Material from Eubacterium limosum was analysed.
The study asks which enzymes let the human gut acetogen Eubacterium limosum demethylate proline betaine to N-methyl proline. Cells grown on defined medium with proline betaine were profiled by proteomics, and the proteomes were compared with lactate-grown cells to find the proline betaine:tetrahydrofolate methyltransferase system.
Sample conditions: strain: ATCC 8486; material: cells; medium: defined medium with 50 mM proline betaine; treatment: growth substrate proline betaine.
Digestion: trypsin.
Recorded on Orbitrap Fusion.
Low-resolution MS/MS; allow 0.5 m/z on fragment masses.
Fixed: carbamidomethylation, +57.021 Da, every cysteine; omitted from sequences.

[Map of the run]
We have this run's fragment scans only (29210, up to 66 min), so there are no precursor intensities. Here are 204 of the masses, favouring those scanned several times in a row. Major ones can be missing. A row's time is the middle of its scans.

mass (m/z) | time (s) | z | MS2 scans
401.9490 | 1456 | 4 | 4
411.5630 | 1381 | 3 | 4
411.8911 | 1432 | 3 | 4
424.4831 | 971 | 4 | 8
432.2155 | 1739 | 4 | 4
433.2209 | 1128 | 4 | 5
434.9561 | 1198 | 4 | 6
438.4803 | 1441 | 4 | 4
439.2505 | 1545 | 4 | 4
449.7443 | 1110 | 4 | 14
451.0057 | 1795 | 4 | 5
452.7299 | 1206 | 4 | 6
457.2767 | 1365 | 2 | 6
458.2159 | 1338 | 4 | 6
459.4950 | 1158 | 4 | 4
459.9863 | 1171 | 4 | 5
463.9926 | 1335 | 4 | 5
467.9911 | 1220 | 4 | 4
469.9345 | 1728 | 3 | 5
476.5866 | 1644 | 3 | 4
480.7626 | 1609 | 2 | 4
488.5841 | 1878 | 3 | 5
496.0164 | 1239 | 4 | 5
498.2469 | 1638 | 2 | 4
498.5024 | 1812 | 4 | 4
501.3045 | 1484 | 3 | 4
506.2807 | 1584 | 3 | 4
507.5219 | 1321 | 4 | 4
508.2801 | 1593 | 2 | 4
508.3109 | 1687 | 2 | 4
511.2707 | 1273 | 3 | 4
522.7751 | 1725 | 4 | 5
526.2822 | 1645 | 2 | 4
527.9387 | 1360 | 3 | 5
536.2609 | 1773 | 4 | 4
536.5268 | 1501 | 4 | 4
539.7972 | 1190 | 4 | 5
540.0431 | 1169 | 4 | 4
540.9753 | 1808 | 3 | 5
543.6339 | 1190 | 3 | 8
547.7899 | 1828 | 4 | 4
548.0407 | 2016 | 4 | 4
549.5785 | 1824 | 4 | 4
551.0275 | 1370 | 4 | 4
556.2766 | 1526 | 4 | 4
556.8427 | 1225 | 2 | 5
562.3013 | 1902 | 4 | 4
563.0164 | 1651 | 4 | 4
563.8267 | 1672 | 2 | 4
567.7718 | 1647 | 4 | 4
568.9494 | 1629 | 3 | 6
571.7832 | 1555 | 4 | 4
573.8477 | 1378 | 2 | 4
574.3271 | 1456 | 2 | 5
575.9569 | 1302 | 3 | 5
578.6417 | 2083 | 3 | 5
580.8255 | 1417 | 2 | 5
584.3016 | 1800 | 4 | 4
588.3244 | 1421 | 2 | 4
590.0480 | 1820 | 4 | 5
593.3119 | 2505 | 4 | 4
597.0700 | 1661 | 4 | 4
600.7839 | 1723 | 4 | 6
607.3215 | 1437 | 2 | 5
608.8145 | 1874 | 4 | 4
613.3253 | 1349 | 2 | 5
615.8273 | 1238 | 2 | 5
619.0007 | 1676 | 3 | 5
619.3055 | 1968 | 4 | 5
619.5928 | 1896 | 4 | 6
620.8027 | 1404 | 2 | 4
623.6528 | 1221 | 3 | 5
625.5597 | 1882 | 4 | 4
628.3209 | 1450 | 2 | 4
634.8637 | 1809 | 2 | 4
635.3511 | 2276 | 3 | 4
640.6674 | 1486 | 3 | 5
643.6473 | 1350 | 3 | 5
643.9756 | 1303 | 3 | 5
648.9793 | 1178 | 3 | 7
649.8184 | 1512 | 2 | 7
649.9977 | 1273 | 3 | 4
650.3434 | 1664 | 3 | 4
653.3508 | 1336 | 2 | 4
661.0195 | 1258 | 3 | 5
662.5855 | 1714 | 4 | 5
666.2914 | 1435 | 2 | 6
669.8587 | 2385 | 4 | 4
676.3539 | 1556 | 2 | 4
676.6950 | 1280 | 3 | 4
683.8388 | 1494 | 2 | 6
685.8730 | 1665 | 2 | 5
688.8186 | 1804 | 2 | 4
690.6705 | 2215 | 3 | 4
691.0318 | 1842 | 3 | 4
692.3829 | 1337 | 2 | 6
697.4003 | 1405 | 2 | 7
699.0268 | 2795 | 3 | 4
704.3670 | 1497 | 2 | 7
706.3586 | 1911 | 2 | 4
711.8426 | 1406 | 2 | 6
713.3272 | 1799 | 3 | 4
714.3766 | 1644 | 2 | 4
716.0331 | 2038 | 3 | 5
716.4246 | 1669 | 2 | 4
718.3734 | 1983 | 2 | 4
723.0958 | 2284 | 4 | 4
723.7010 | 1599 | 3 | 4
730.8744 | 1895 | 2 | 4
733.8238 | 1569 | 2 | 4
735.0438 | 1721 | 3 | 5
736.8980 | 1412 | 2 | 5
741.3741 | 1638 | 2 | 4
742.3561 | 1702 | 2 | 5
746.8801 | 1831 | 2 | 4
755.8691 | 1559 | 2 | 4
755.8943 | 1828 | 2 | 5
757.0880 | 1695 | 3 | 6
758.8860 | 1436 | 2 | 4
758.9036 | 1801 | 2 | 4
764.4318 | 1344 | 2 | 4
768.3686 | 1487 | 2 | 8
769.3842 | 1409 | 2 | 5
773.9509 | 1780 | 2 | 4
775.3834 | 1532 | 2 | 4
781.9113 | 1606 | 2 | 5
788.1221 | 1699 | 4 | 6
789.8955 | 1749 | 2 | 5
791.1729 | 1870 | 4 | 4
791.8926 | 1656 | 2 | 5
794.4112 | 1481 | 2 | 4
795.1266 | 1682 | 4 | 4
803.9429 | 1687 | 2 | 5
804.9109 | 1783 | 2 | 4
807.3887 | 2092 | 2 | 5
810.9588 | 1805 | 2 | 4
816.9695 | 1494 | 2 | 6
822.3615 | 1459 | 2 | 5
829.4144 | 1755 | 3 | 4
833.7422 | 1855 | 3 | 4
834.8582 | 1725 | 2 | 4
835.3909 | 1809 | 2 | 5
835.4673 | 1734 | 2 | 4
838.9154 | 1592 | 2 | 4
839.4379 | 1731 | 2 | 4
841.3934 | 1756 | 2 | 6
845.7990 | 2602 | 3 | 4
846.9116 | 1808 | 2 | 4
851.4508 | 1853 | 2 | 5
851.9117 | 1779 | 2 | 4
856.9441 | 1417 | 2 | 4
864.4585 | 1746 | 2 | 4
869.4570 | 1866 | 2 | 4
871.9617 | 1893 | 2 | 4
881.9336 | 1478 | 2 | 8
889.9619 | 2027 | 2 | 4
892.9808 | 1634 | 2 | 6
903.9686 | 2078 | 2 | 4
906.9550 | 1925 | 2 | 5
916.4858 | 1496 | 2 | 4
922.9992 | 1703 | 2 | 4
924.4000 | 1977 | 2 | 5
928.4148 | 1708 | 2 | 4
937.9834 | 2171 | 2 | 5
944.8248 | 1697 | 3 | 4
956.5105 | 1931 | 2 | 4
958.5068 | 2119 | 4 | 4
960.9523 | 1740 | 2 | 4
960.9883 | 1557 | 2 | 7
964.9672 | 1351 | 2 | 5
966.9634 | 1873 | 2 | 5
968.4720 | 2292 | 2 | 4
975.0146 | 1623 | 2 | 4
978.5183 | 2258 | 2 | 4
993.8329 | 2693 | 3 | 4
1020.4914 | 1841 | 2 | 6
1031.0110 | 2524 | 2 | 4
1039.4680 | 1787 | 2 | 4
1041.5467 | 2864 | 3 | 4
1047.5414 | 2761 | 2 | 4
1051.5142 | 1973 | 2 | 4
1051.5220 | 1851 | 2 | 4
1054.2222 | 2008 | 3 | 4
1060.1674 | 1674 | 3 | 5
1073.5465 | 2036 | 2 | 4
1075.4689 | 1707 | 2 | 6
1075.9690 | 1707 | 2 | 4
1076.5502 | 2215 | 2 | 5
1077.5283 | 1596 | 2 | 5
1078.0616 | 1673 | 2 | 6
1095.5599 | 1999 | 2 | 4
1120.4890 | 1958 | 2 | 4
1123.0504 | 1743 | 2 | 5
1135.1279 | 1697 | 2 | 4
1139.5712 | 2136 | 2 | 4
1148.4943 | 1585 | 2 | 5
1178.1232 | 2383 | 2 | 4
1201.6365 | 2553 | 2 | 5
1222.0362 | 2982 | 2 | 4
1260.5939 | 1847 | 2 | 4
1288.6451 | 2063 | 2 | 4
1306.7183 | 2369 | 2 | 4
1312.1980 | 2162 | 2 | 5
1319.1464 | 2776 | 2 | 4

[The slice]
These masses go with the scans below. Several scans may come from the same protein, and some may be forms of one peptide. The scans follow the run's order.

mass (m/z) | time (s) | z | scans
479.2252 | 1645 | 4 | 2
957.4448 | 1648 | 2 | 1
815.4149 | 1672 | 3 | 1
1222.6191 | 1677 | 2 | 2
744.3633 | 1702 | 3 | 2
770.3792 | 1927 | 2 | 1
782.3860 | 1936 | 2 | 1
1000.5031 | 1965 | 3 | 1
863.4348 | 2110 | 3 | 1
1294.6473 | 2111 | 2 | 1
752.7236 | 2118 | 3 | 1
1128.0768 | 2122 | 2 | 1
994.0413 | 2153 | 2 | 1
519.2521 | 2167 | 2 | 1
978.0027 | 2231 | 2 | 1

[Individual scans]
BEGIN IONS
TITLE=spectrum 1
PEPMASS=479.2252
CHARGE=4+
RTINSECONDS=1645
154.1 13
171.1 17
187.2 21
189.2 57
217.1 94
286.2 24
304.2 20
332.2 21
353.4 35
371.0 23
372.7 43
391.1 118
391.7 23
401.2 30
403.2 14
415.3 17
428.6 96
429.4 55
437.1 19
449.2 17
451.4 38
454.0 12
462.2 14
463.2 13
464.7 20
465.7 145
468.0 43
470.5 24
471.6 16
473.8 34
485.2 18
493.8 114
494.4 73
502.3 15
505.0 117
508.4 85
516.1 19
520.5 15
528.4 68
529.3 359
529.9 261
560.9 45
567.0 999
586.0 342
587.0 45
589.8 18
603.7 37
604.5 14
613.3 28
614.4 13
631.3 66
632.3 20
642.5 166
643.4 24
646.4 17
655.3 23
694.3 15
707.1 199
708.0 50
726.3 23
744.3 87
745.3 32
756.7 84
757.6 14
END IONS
Sequences that fit:
#1 SEDAVEIIAMDHSFHGR (very strong)
From: Acetylornithine aminotransferase (argD, A0AAC9QX44)
Annotation: [(567.0, "y15^3+"), (529.3, "y9^2+"), (586.0, "y10^2+"), (707.1, "y12^2+"), (642.5, "y11^2+"), (391.1, "y10^3+"), (505.0, "y13^3+"), (493.8, "y8^2+"), (428.6, "y11^3+ or y7^2+"), (217.1, "b2"), (744.3, "b7"), (756.7, "y13^2+"), (631.3, "b6"), (189.2, "a2"), (745.3, "b7 isotope"), (613.3, "b6-H2O"), (726.3, "b7-H2O"), (332.2, "b3"), (304.2, "a3"), (632.3, "b6 isotope"), (614.4, "b6-H2O isotope")]

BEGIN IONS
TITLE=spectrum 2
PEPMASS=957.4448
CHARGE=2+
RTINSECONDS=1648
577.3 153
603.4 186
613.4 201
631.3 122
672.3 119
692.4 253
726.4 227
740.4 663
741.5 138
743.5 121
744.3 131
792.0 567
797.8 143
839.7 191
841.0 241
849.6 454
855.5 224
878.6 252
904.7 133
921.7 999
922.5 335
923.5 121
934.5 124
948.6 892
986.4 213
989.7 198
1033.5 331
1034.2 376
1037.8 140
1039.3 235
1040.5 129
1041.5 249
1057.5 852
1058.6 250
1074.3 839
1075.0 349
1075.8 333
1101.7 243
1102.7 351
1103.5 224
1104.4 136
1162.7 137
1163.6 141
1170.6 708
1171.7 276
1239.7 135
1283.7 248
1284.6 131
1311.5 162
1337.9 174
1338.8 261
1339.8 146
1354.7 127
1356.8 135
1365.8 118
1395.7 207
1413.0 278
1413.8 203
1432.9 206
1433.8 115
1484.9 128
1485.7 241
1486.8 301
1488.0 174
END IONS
Sequences that fit:
#1 SEDAVEIIAMDHSFHGR (very strong)
From: Acetylornithine aminotransferase (argD, A0AAC9QX44)
Annotation: [(948.6, "parent-H2O^2+"), (1057.5, "y9"), (1170.6, "y10"), (740.4, "y6"), (792.0, "y14^2+"), (849.6, "y15^2+"), (1171.7, "y10 isotope"), (1058.6, "y9 isotope"), (1041.5, "b10-H2O"), (1283.7, "y11"), (726.4, "b7-H2O"), (855.5, "y7"), (986.4, "y8"), (1395.7, "y12-NH3"), (613.4, "b6-H2O"), (603.4, "y5"), (1311.5, "b12"), (741.5, "y6 isotope"), (744.3, "b7"), (1284.6, "y11 isotope"), (631.3, "b6")]

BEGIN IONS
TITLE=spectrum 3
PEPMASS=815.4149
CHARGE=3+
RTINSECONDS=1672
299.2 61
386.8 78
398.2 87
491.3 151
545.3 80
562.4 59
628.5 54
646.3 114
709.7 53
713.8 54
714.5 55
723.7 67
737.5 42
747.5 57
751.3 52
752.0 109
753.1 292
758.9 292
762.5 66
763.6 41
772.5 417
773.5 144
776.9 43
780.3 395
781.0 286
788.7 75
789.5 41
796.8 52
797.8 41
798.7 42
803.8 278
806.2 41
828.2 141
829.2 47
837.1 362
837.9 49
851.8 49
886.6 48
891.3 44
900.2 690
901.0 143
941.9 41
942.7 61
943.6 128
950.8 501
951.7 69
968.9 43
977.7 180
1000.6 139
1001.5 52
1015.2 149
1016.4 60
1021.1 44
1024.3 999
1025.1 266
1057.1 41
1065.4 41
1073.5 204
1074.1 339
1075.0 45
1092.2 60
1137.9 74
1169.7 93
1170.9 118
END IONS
Sequences that fit:
#1 VAQVFTPGTHASTFGGNPLASAASR (very strong)
From: Acetylornithine aminotransferase (argD, A0AAC9QX44)
Annotation: [(1024.3, "y21^2+"), (900.2, "y19^2+"), (950.8, "y20^2+"), (772.5, "y8"), (780.3, "b16^2+"), (837.1, "b17^2+"), (758.9, "y23^3+"), (1073.5, "y22^2+"), (977.7, "b20^2+"), (491.3, "y5"), (1015.2, "y21-H2O^2+"), (773.5, "y8 isotope"), (1000.6, "y11"), (943.6, "y10"), (646.3, "b6"), (398.2, "b4"), (545.3, "b5 or y6-NH3"), (386.8, "y8^2+"), (299.2, "b3"), (1092.2, "b23^2+"), (562.4, "y6"), (1001.5, "y11 isotope"), (886.6, "y9"), (1021.1, "b21^2+")]

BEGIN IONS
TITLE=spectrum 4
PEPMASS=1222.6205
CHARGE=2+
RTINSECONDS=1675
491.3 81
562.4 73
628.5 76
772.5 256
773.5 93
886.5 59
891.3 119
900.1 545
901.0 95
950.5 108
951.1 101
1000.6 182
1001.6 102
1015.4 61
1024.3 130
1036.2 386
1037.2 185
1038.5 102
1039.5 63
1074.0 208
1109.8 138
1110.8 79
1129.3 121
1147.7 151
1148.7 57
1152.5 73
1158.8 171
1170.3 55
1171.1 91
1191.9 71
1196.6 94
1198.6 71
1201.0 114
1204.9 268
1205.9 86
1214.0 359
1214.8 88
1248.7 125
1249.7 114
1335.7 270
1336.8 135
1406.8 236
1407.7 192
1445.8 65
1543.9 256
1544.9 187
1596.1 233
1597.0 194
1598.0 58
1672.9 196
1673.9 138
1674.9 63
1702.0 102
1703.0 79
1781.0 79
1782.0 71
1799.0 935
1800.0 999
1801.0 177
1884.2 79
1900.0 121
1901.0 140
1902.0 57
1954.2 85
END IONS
The same neutral mass as scan 3, at another charge and at about the same time. Shared peaks include scan 3's y5, y6, y9, y11, y19^2+, y20^2+ and y21^2+.
Sequences that fit:
#1 VAQVFTPGTHASTFGGNPLASAASR (very strong)
From: Acetylornithine aminotransferase (argD, A0AAC9QX44)
Annotation: [(1800.0, "y19 isotope"), (1799.0, "y19"), (900.1, "y19^2+"), (1214.0, "parent-H2O^2+"), (1335.7, "y14"), (1543.9, "y16"), (772.5, "y8 or a8"), (1406.8, "y15"), (1672.9, "b17"), (1407.7, "y15 isotope"), (1544.9, "y16 isotope"), (1000.6, "y11"), (1147.7, "y12"), (1901.0, "y20 isotope"), (1673.9, "b17 isotope"), (1109.8, "b11"), (1336.8, "y14 isotope"), (1024.3, "y21^2+"), (1248.7, "y13"), (1900.0, "y20"), (1249.7, "y13 isotope"), (950.5, "y20^2+"), (1038.5, "b10"), (1702.0, "y18"), (1001.6, "y11 isotope"), (1196.6, "b12"), (1954.2, "b20"), (491.3, "y5"), (1110.8, "b11 isotope"), (1703.0, "y18 isotope"), (1781.0, "y19-H2O"), (628.5, "b6-H2O"), (562.4, "y6"), (1039.5, "b10 isotope"), (886.5, "y9"), (1148.7, "y12 isotope")]

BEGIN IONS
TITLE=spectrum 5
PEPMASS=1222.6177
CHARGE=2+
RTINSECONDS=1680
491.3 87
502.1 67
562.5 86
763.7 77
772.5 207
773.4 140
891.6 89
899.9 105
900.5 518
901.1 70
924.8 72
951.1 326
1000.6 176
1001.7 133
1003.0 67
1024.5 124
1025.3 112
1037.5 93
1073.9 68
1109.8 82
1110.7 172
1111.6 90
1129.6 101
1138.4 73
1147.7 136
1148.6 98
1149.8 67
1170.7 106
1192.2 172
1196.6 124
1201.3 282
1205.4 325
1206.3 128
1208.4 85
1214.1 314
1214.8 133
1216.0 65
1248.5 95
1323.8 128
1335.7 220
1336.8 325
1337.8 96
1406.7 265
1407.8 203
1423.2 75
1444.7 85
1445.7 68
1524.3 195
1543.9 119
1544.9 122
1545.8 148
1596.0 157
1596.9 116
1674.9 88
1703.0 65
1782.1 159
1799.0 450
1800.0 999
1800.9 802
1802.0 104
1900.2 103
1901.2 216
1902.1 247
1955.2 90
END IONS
The same neutral mass as scan 3, at another charge and at about the same time. Shared peaks include that scan's y5, y6, y11 and y22^2+.
Sequences that fit:
#1 VAQVFTPGTHASTFGGNPLASAASR (very strong)
From: Acetylornithine aminotransferase (argD, A0AAC9QX44)
Annotation: [(1799.0, "y19"), (1214.1, "parent-H2O^2+"), (1406.7, "y15"), (1335.7, "y14"), (772.5, "y8 or a8"), (1407.8, "y15 isotope"), (1000.6, "y11"), (1147.7, "y12"), (1001.7, "y11 isotope"), (1196.6, "b12"), (1544.9, "y16 isotope"), (1543.9, "y16"), (1129.6, "y12-H2O"), (1148.6, "y12 isotope"), (491.3, "y5"), (562.5, "y6"), (1444.7, "b14"), (1109.8, "b11"), (763.7, "y16-H2O^2+"), (1445.7, "b14 isotope"), (1073.9, "y22^2+")]

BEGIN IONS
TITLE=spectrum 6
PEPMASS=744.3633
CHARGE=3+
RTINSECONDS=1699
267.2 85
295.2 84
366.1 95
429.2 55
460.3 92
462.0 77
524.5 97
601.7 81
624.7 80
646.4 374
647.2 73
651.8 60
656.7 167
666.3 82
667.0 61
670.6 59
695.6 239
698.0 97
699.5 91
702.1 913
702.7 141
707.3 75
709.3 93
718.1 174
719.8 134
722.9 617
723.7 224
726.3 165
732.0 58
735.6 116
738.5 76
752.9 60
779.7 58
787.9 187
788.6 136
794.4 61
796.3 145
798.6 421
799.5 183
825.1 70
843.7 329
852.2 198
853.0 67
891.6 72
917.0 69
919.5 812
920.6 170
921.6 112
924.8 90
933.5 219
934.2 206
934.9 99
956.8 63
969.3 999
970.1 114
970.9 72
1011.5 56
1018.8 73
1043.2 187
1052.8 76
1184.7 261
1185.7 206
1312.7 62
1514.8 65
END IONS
Sequences that fit:
#1 FFAYQHYNLKPDVVCMAK (very strong)
From: Acetylornithine aminotransferase (argD, A0AAC9QX44)
Annotation: [(969.3, "y16^2+"), (919.5, "y8"), (646.4, "y16^3+"), (1184.7, "b9"), (695.6, "y17^3+ or b17^3+"), (1185.7, "b9 isotope"), (852.2, "y14^2+"), (787.9, "y13^2+"), (1043.2, "b17^2+"), (920.6, "y8 isotope"), (656.7, "b10^2+"), (719.8, "y12^2+"), (524.5, "y9^2+"), (366.1, "b3"), (460.3, "y8^2+"), (267.2, "a2"), (295.2, "b2"), (738.5, "parent-H2O^3+"), (707.3, "y6"), (1312.7, "b10"), (794.4, "b6")]

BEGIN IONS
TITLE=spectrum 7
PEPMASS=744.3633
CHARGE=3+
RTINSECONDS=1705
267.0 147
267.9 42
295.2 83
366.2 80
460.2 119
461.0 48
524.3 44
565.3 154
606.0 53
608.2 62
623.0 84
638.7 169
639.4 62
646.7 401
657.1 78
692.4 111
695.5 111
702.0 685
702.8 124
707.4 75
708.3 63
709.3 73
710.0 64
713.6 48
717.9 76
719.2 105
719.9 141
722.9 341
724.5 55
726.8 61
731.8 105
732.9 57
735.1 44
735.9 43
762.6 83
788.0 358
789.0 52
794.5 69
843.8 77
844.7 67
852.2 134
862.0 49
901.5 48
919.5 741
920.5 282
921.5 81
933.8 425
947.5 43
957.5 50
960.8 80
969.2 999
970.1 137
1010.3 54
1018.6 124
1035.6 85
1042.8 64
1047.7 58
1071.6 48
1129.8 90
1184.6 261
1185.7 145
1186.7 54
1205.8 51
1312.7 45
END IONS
The same precursor as scan 6 and at about the same time. The peaks in common include that scan's y6, y8, y8^2+, y9^2+, y13^2+, y14^2+, y16^2+ and y16^3+.
Sequences that fit:
#1 FFAYQHYNLKPDVVCMAK (very strong)
From: Acetylornithine aminotransferase (argD, A0AAC9QX44)
Annotation: [(969.2, "y16^2+"), (919.5, "y8"), (933.8, "y15^2+"), (646.7, "y16^3+"), (788.0, "y13^2+"), (920.5, "y8 isotope"), (1184.6, "b9"), (267.0, "a2"), (1185.7, "b9 isotope"), (852.2, "y14^2+"), (460.2, "y8^2+"), (695.5, "y17^3+"), (719.2, "y12^2+"), (623.0, "y15^3+"), (295.2, "b2"), (366.2, "b3"), (707.4, "y6"), (794.5, "b6"), (608.2, "y5"), (639.4, "b5-H2O"), (1047.7, "y9"), (957.5, "b7"), (862.0, "b14^2+"), (1071.6, "b8"), (901.5, "y8-H2O"), (1312.7, "b10"), (524.3, "y9^2+")]

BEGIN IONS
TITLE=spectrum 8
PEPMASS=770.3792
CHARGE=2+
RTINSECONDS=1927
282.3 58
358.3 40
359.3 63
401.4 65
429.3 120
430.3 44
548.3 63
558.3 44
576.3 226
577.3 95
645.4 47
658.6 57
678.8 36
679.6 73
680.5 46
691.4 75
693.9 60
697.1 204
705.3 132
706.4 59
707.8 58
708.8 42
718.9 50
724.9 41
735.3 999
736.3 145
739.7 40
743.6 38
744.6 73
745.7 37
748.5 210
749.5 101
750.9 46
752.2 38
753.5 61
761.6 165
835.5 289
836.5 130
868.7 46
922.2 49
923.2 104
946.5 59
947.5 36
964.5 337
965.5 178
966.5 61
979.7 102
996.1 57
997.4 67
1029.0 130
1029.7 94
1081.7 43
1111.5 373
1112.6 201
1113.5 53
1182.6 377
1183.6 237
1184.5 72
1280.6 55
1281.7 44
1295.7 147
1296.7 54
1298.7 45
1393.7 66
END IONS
Sequences that fit:
#1 FPIAFESGN(deam)GCVLK (weak)
From: Acetylornithine aminotransferase (argD, A0AAC9QX44), if the peptide is right
Annotation: [(1182.6, "y11"), (1111.5, "y10"), (964.5, "y9"), (835.5, "y8"), (1183.6, "y11 isotope"), (576.3, "y5 or b5"), (748.5, "y7"), (697.1, "y13^2+"), (1112.6, "y10 isotope"), (965.5, "y9 isotope"), (761.6, "parent-H2O^2+"), (1295.7, "y12"), (705.3, "b6"), (836.5, "y8 isotope"), (429.3, "b4"), (749.5, "y7 isotope"), (691.4, "y6"), (1393.7, "b13"), (401.4, "a4"), (548.3, "a5"), (359.3, "y3"), (706.4, "b6 isotope"), (1280.6, "b12"), (1296.7, "y12 isotope"), (1281.7, "b12 isotope"), (430.3, "b4 isotope"), (358.3, "b3")]

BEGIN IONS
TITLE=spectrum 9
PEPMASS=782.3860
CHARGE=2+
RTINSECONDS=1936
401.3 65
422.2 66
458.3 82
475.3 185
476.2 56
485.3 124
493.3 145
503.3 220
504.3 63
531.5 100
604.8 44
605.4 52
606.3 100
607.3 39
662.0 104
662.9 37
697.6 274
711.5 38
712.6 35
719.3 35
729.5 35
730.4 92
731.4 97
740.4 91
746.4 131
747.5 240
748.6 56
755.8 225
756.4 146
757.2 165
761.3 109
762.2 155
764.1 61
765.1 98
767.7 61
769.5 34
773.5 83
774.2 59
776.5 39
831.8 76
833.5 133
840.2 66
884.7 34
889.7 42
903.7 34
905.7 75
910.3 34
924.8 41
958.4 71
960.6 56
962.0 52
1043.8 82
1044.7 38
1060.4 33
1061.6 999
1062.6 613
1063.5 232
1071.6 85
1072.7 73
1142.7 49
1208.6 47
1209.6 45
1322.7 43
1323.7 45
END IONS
Sequences that fit:
#1 GIAGGFPMGGIIACDK (very strong)
From: Acetylornithine aminotransferase (argD, A0AAC9QX44)
Annotation: [(1061.6, "y10"), (1062.6, "y10 isotope"), (697.6, "y14^2+"), (503.3, "b6"), (475.3, "a6"), (493.3, "y4"), (833.5, "y8"), (485.3, "b6-H2O"), (662.0, "y13^2+"), (606.3, "y5"), (531.5, "y10^2+"), (731.4, "b8"), (1071.6, "b12"), (773.5, "parent-H2O^2+"), (1072.7, "b12 isotope"), (958.4, "b11"), (422.2, "y3"), (504.3, "b6 isotope"), (1142.7, "b13"), (1208.6, "y11"), (1322.7, "y13"), (776.5, "y7"), (607.3, "y5 isotope"), (719.3, "y6")]

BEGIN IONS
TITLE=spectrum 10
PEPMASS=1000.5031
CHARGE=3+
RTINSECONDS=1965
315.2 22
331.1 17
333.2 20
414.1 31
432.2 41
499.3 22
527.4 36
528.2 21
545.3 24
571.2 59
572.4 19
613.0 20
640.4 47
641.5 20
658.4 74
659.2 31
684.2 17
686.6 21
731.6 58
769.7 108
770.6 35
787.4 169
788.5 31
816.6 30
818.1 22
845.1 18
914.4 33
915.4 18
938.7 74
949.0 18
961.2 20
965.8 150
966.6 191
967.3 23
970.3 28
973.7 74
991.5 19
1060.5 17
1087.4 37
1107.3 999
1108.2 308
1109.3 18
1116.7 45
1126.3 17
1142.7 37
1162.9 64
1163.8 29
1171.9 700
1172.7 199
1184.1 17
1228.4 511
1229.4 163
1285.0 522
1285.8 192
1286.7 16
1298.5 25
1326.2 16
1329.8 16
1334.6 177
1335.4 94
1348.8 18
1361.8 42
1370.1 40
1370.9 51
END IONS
Sequences that fit:
#1 TCAVLLEPIQGEGGIYPADHEYLQAVR (strong)
From: Acetylornithine aminotransferase (argD, A0AAC9QX44)
Annotation: [(1107.3, "y20^2+"), (1171.9, "y21^2+"), (1285.0, "y23^2+"), (1228.4, "y22^2+"), (1334.6, "y24^2+"), (787.4, "b7"), (769.7, "b15^2+"), (658.4, "b6"), (640.4, "b6-H2O"), (432.2, "b4"), (527.4, "b5-H2O"), (788.5, "b7 isotope"), (659.2, "b6 isotope"), (816.6, "y14^2+"), (1298.5, "y11"), (545.3, "b5"), (315.2, "b3-H2O"), (641.5, "b6-H2O isotope")]

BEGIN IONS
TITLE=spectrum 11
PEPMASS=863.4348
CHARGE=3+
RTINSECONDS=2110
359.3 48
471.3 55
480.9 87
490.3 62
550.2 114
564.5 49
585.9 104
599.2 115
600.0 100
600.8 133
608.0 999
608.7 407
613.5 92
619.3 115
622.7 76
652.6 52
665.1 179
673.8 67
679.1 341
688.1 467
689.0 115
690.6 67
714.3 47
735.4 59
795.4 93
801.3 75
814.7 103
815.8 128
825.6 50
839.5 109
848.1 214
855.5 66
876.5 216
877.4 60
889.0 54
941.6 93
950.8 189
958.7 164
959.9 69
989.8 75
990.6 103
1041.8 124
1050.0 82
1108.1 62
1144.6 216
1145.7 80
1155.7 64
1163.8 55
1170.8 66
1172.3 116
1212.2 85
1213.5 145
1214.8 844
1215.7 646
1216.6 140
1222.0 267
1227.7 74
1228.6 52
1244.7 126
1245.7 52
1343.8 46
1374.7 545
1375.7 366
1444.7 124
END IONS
Sequences that fit:
#1 IMHVSNLYWTEPQIDAAEMLVK (very strong)
From: Acetylornithine aminotransferase (argD, A0AAC9QX44)
Annotation: [(608.0, "y11^2+"), (1214.8, "y11"), (1215.7, "y11 isotope"), (1374.7, "b11"), (688.1, "b11^2+"), (1375.7, "b11 isotope"), (679.1, "b11-H2O^2+"), (1222.0, "b21^2+"), (876.5, "y8"), (1144.6, "b9"), (848.1, "b14-H2O^2+"), (958.7, "b8"), (815.8, "y14^2+"), (1444.7, "y13"), (1172.3, "b20^2+"), (619.3, "y5"), (795.4, "b7"), (1050.0, "b18^2+"), (1145.7, "b9 isotope"), (1227.7, "b10-H2O"), (690.6, "y6"), (490.3, "y4"), (877.4, "y8 isotope"), (1245.7, "b10"), (359.3, "y3"), (1343.8, "y12")]

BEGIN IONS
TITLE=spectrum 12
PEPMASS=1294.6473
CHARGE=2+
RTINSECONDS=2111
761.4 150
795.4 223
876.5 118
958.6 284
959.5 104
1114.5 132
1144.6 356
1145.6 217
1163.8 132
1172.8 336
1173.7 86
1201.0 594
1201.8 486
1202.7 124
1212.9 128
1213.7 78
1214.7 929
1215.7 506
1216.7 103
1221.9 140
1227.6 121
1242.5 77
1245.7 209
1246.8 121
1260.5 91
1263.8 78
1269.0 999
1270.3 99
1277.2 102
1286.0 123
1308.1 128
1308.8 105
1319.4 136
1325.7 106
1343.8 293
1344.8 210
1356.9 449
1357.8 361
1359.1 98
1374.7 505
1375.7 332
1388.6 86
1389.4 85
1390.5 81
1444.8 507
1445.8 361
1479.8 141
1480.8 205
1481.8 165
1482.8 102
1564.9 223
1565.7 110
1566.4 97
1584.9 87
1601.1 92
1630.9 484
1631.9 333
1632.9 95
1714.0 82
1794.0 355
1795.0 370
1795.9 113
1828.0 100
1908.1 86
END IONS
Same neutral mass as scan 11, at another charge and at about the same time. Recurring here: scan 11's b9, b10, b11, b21^2+, y8, y11, y12 and y13.
Sequences that fit:
#1 IMHVSNLYWTEPQIDAAEMLVK (strong)
From: Acetylornithine aminotransferase (argD, A0AAC9QX44)
Annotation: [(1214.7, "y11"), (1444.8, "y13"), (1215.7, "y11 isotope"), (1374.7, "b11"), (1630.9, "y14"), (1795.0, "y15 isotope"), (1445.8, "y13 isotope"), (1144.6, "b9"), (1794.0, "y15"), (1172.8, "y20^2+"), (1631.9, "y14 isotope"), (1375.7, "b11 isotope"), (1343.8, "y12"), (958.6, "b8"), (795.4, "b7"), (1145.6, "b9 isotope"), (1344.8, "y12 isotope"), (1245.7, "b10"), (761.4, "y7"), (1221.9, "b21^2+"), (1286.0, "parent-H2O^2+"), (1246.8, "b10 isotope"), (1227.6, "b10-H2O"), (876.5, "y8"), (1325.7, "y12-H2O"), (959.5, "b8 isotope"), (1828.0, "b15")]

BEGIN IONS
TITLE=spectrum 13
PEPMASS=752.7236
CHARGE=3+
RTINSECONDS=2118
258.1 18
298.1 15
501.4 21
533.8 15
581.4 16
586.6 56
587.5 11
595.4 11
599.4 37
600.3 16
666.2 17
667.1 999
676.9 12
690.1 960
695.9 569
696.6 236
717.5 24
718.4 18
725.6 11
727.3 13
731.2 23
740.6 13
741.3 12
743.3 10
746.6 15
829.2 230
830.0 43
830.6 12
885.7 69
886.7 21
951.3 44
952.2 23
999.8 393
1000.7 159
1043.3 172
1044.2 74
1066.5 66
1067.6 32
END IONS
Sequences that fit:
#1 GLSPMLPGISHVPFNDFDALK at M+1 (strong)
From: Acetylornithine aminotransferase (argD, A0AAC9QX44)
Annotation: [(667.1, "y18^3+"), (999.8, "y18^2+"), (696.6, "b7"), (829.2, "y15^2+"), (1043.3, "y19^2+"), (885.7, "y16^2+"), (1066.5, "y9"), (586.6, "b12-H2O^2+"), (599.4, "b6"), (1067.6, "y9 isotope"), (717.5, "b14^2+"), (600.3, "b6 isotope")]

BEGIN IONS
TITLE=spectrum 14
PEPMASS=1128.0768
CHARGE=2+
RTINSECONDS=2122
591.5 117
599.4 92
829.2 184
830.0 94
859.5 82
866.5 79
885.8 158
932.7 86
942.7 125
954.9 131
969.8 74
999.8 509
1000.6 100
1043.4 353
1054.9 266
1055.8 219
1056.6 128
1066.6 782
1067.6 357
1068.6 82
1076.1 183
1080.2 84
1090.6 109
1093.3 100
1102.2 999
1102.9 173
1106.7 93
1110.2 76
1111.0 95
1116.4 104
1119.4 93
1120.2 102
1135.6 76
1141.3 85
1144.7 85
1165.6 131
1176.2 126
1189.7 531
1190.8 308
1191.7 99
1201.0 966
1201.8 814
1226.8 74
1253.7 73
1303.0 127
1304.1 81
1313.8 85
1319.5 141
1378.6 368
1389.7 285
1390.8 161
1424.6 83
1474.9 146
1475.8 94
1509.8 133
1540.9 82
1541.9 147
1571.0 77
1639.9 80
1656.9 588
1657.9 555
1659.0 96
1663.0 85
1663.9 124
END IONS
Sequences that fit:
#1 GLSPMLPGISHVPFNDFDALK (very strong)
From: Acetylornithine aminotransferase (argD, A0AAC9QX44)
Annotation: [(1066.6, "y9"), (1656.9, "y15"), (1657.9, "y15 isotope"), (1189.7, "b12"), (999.8, "y18^2+"), (1067.6, "y9 isotope"), (1043.4, "y19^2+"), (1190.8, "b12 isotope"), (1389.7, "y12"), (829.2, "y15^2+"), (1390.8, "y12 isotope"), (1165.6, "y10"), (1090.6, "b11"), (1119.4, "parent-H2O^2+"), (599.4, "b6"), (1663.0, "b16"), (1639.9, "y15-NH3"), (866.5, "b9")]

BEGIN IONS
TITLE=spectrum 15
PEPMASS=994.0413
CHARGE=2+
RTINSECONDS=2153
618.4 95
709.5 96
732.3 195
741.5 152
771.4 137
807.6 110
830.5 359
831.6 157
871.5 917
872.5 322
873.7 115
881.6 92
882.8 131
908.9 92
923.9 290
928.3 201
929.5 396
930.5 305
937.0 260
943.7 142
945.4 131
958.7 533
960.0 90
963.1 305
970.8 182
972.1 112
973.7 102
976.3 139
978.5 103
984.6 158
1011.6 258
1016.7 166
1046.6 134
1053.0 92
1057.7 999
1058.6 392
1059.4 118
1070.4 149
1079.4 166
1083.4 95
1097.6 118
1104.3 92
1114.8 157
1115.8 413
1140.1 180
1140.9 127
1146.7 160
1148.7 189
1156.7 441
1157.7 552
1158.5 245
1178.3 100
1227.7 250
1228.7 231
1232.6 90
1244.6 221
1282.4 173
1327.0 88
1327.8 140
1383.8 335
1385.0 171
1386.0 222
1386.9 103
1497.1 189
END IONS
Sequences that fit:
#1 GMGLMIGVAVSVPTGEIINK at M+1 (strong)
From: Acetylornithine aminotransferase (argD, A0AAC9QX44)
Annotation: [(1057.7, "y10"), (871.5, "y8"), (1156.7, "y11"), (1115.8, "b12"), (929.5, "b10"), (1058.6, "y10 isotope"), (830.5, "b9"), (1383.8, "y14"), (872.5, "y8 isotope"), (1227.7, "y12"), (1228.7, "y12 isotope"), (1497.1, "y15"), (1385.0, "y14 isotope"), (1016.7, "b11"), (984.6, "parent-H2O^2+"), (831.6, "b9 isotope"), (1097.6, "b12-H2O")]

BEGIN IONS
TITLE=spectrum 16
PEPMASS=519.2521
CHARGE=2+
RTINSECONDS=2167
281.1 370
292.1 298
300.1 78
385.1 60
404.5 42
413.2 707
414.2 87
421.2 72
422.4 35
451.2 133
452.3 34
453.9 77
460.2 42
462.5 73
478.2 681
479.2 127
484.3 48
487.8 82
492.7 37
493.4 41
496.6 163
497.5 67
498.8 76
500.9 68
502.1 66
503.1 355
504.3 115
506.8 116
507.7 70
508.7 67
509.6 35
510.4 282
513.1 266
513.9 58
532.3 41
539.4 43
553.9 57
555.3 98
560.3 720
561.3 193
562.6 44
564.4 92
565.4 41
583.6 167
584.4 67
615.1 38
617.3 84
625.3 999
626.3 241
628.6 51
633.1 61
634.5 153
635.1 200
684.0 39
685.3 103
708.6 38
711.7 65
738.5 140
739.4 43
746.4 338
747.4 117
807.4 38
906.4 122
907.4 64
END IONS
Sequences that fit:
#1 AVEIFGECL (very strong)
From: Acetylornithine aminotransferase (argD, A0AAC9QX44)
Annotation: [(625.3, "y5"), (560.3, "b5"), (413.2, "b4"), (478.2, "y4"), (746.4, "b7"), (292.1, "y2"), (510.4, "parent-H2O^2+"), (626.3, "y5 isotope"), (561.3, "b5 isotope"), (738.5, "y6"), (479.2, "y4 isotope"), (906.4, "b8"), (747.4, "b7 isotope"), (414.2, "b4 isotope"), (617.3, "b6"), (300.1, "b3"), (421.2, "y3"), (907.4, "b8 isotope"), (739.4, "y6 isotope"), (460.2, "y4-H2O"), (532.3, "a5")]

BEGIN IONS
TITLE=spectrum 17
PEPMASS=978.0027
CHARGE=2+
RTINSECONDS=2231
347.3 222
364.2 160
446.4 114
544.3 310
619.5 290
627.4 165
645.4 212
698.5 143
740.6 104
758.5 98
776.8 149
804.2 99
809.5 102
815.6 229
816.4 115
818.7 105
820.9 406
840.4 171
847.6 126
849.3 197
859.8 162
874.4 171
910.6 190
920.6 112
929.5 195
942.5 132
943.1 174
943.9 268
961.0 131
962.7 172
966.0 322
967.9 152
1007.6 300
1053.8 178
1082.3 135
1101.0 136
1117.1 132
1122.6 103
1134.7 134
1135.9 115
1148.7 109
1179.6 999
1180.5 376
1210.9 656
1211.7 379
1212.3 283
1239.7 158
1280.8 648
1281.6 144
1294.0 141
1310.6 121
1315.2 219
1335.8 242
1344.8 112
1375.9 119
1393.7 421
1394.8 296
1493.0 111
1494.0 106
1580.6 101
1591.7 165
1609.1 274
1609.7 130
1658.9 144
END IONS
Sequences that fit:
#1 YVLSVITGDGFLDEVAEK (strong)
From: Acetylornithine aminotransferase (argD, A0AAC9QX44)
Annotation: [(1179.6, "y11"), (1280.8, "y12"), (1393.7, "y13"), (1180.5, "y11 isotope"), (544.3, "b5-H2O"), (1007.6, "y9"), (1394.8, "y13 isotope"), (1609.1, "b15"), (815.6, "b8-H2O"), (347.3, "y3"), (776.8, "b7"), (1134.7, "b11-H2O"), (816.4, "b8-H2O isotope"), (446.4, "y4"), (1493.0, "y14"), (1494.0, "y14 isotope"), (1122.6, "y10"), (758.5, "b7-H2O")]

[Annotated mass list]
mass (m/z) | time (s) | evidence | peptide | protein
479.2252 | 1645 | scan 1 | SEDAVEIIAMDHSFHGR | argD
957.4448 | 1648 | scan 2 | SEDAVEIIAMDHSFHGR | argD
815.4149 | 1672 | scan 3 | VAQVFTPGTHASTFGGNPLASAASR | argD
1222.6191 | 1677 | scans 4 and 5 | VAQVFTPGTHASTFGGNPLASAASR | argD
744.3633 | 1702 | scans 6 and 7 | FFAYQHYNLKPDVVCMAK | argD
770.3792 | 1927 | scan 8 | FPIAFESGN(deam)GCVLK (uncertain) | argD, if the peptide is right
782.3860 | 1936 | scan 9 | GIAGGFPMGGIIACDK | argD
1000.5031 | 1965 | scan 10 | TCAVLLEPIQGEGGIYPADHEYLQAVR | argD
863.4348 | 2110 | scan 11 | IMHVSNLYWTEPQIDAAEMLVK | argD
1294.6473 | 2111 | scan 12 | IMHVSNLYWTEPQIDAAEMLVK | argD
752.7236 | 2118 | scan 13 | GLSPMLPGISHVPFNDFDALK at M+1 | argD
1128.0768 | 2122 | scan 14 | GLSPMLPGISHVPFNDFDALK | argD
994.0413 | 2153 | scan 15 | GMGLMIGVAVSVPTGEIINK at M+1 | argD
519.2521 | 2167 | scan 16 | AVEIFGECL | argD
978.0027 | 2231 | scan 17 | YVLSVITGDGFLDEVAEK | argD

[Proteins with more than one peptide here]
- Scans 1, 2, 3, 4, 5, 6, 7, 9, 10, 11, 12, 13, 14, 15, 16 and 17: 10 peptides of Acetylornithine aminotransferase (argD, A0AAC9QX44). These scans cover residues 72-93, 126-142, 158-178, 185-211, 236-312, 335-354 and 386-394 of its 394 residues. Scan 8 may belong here too.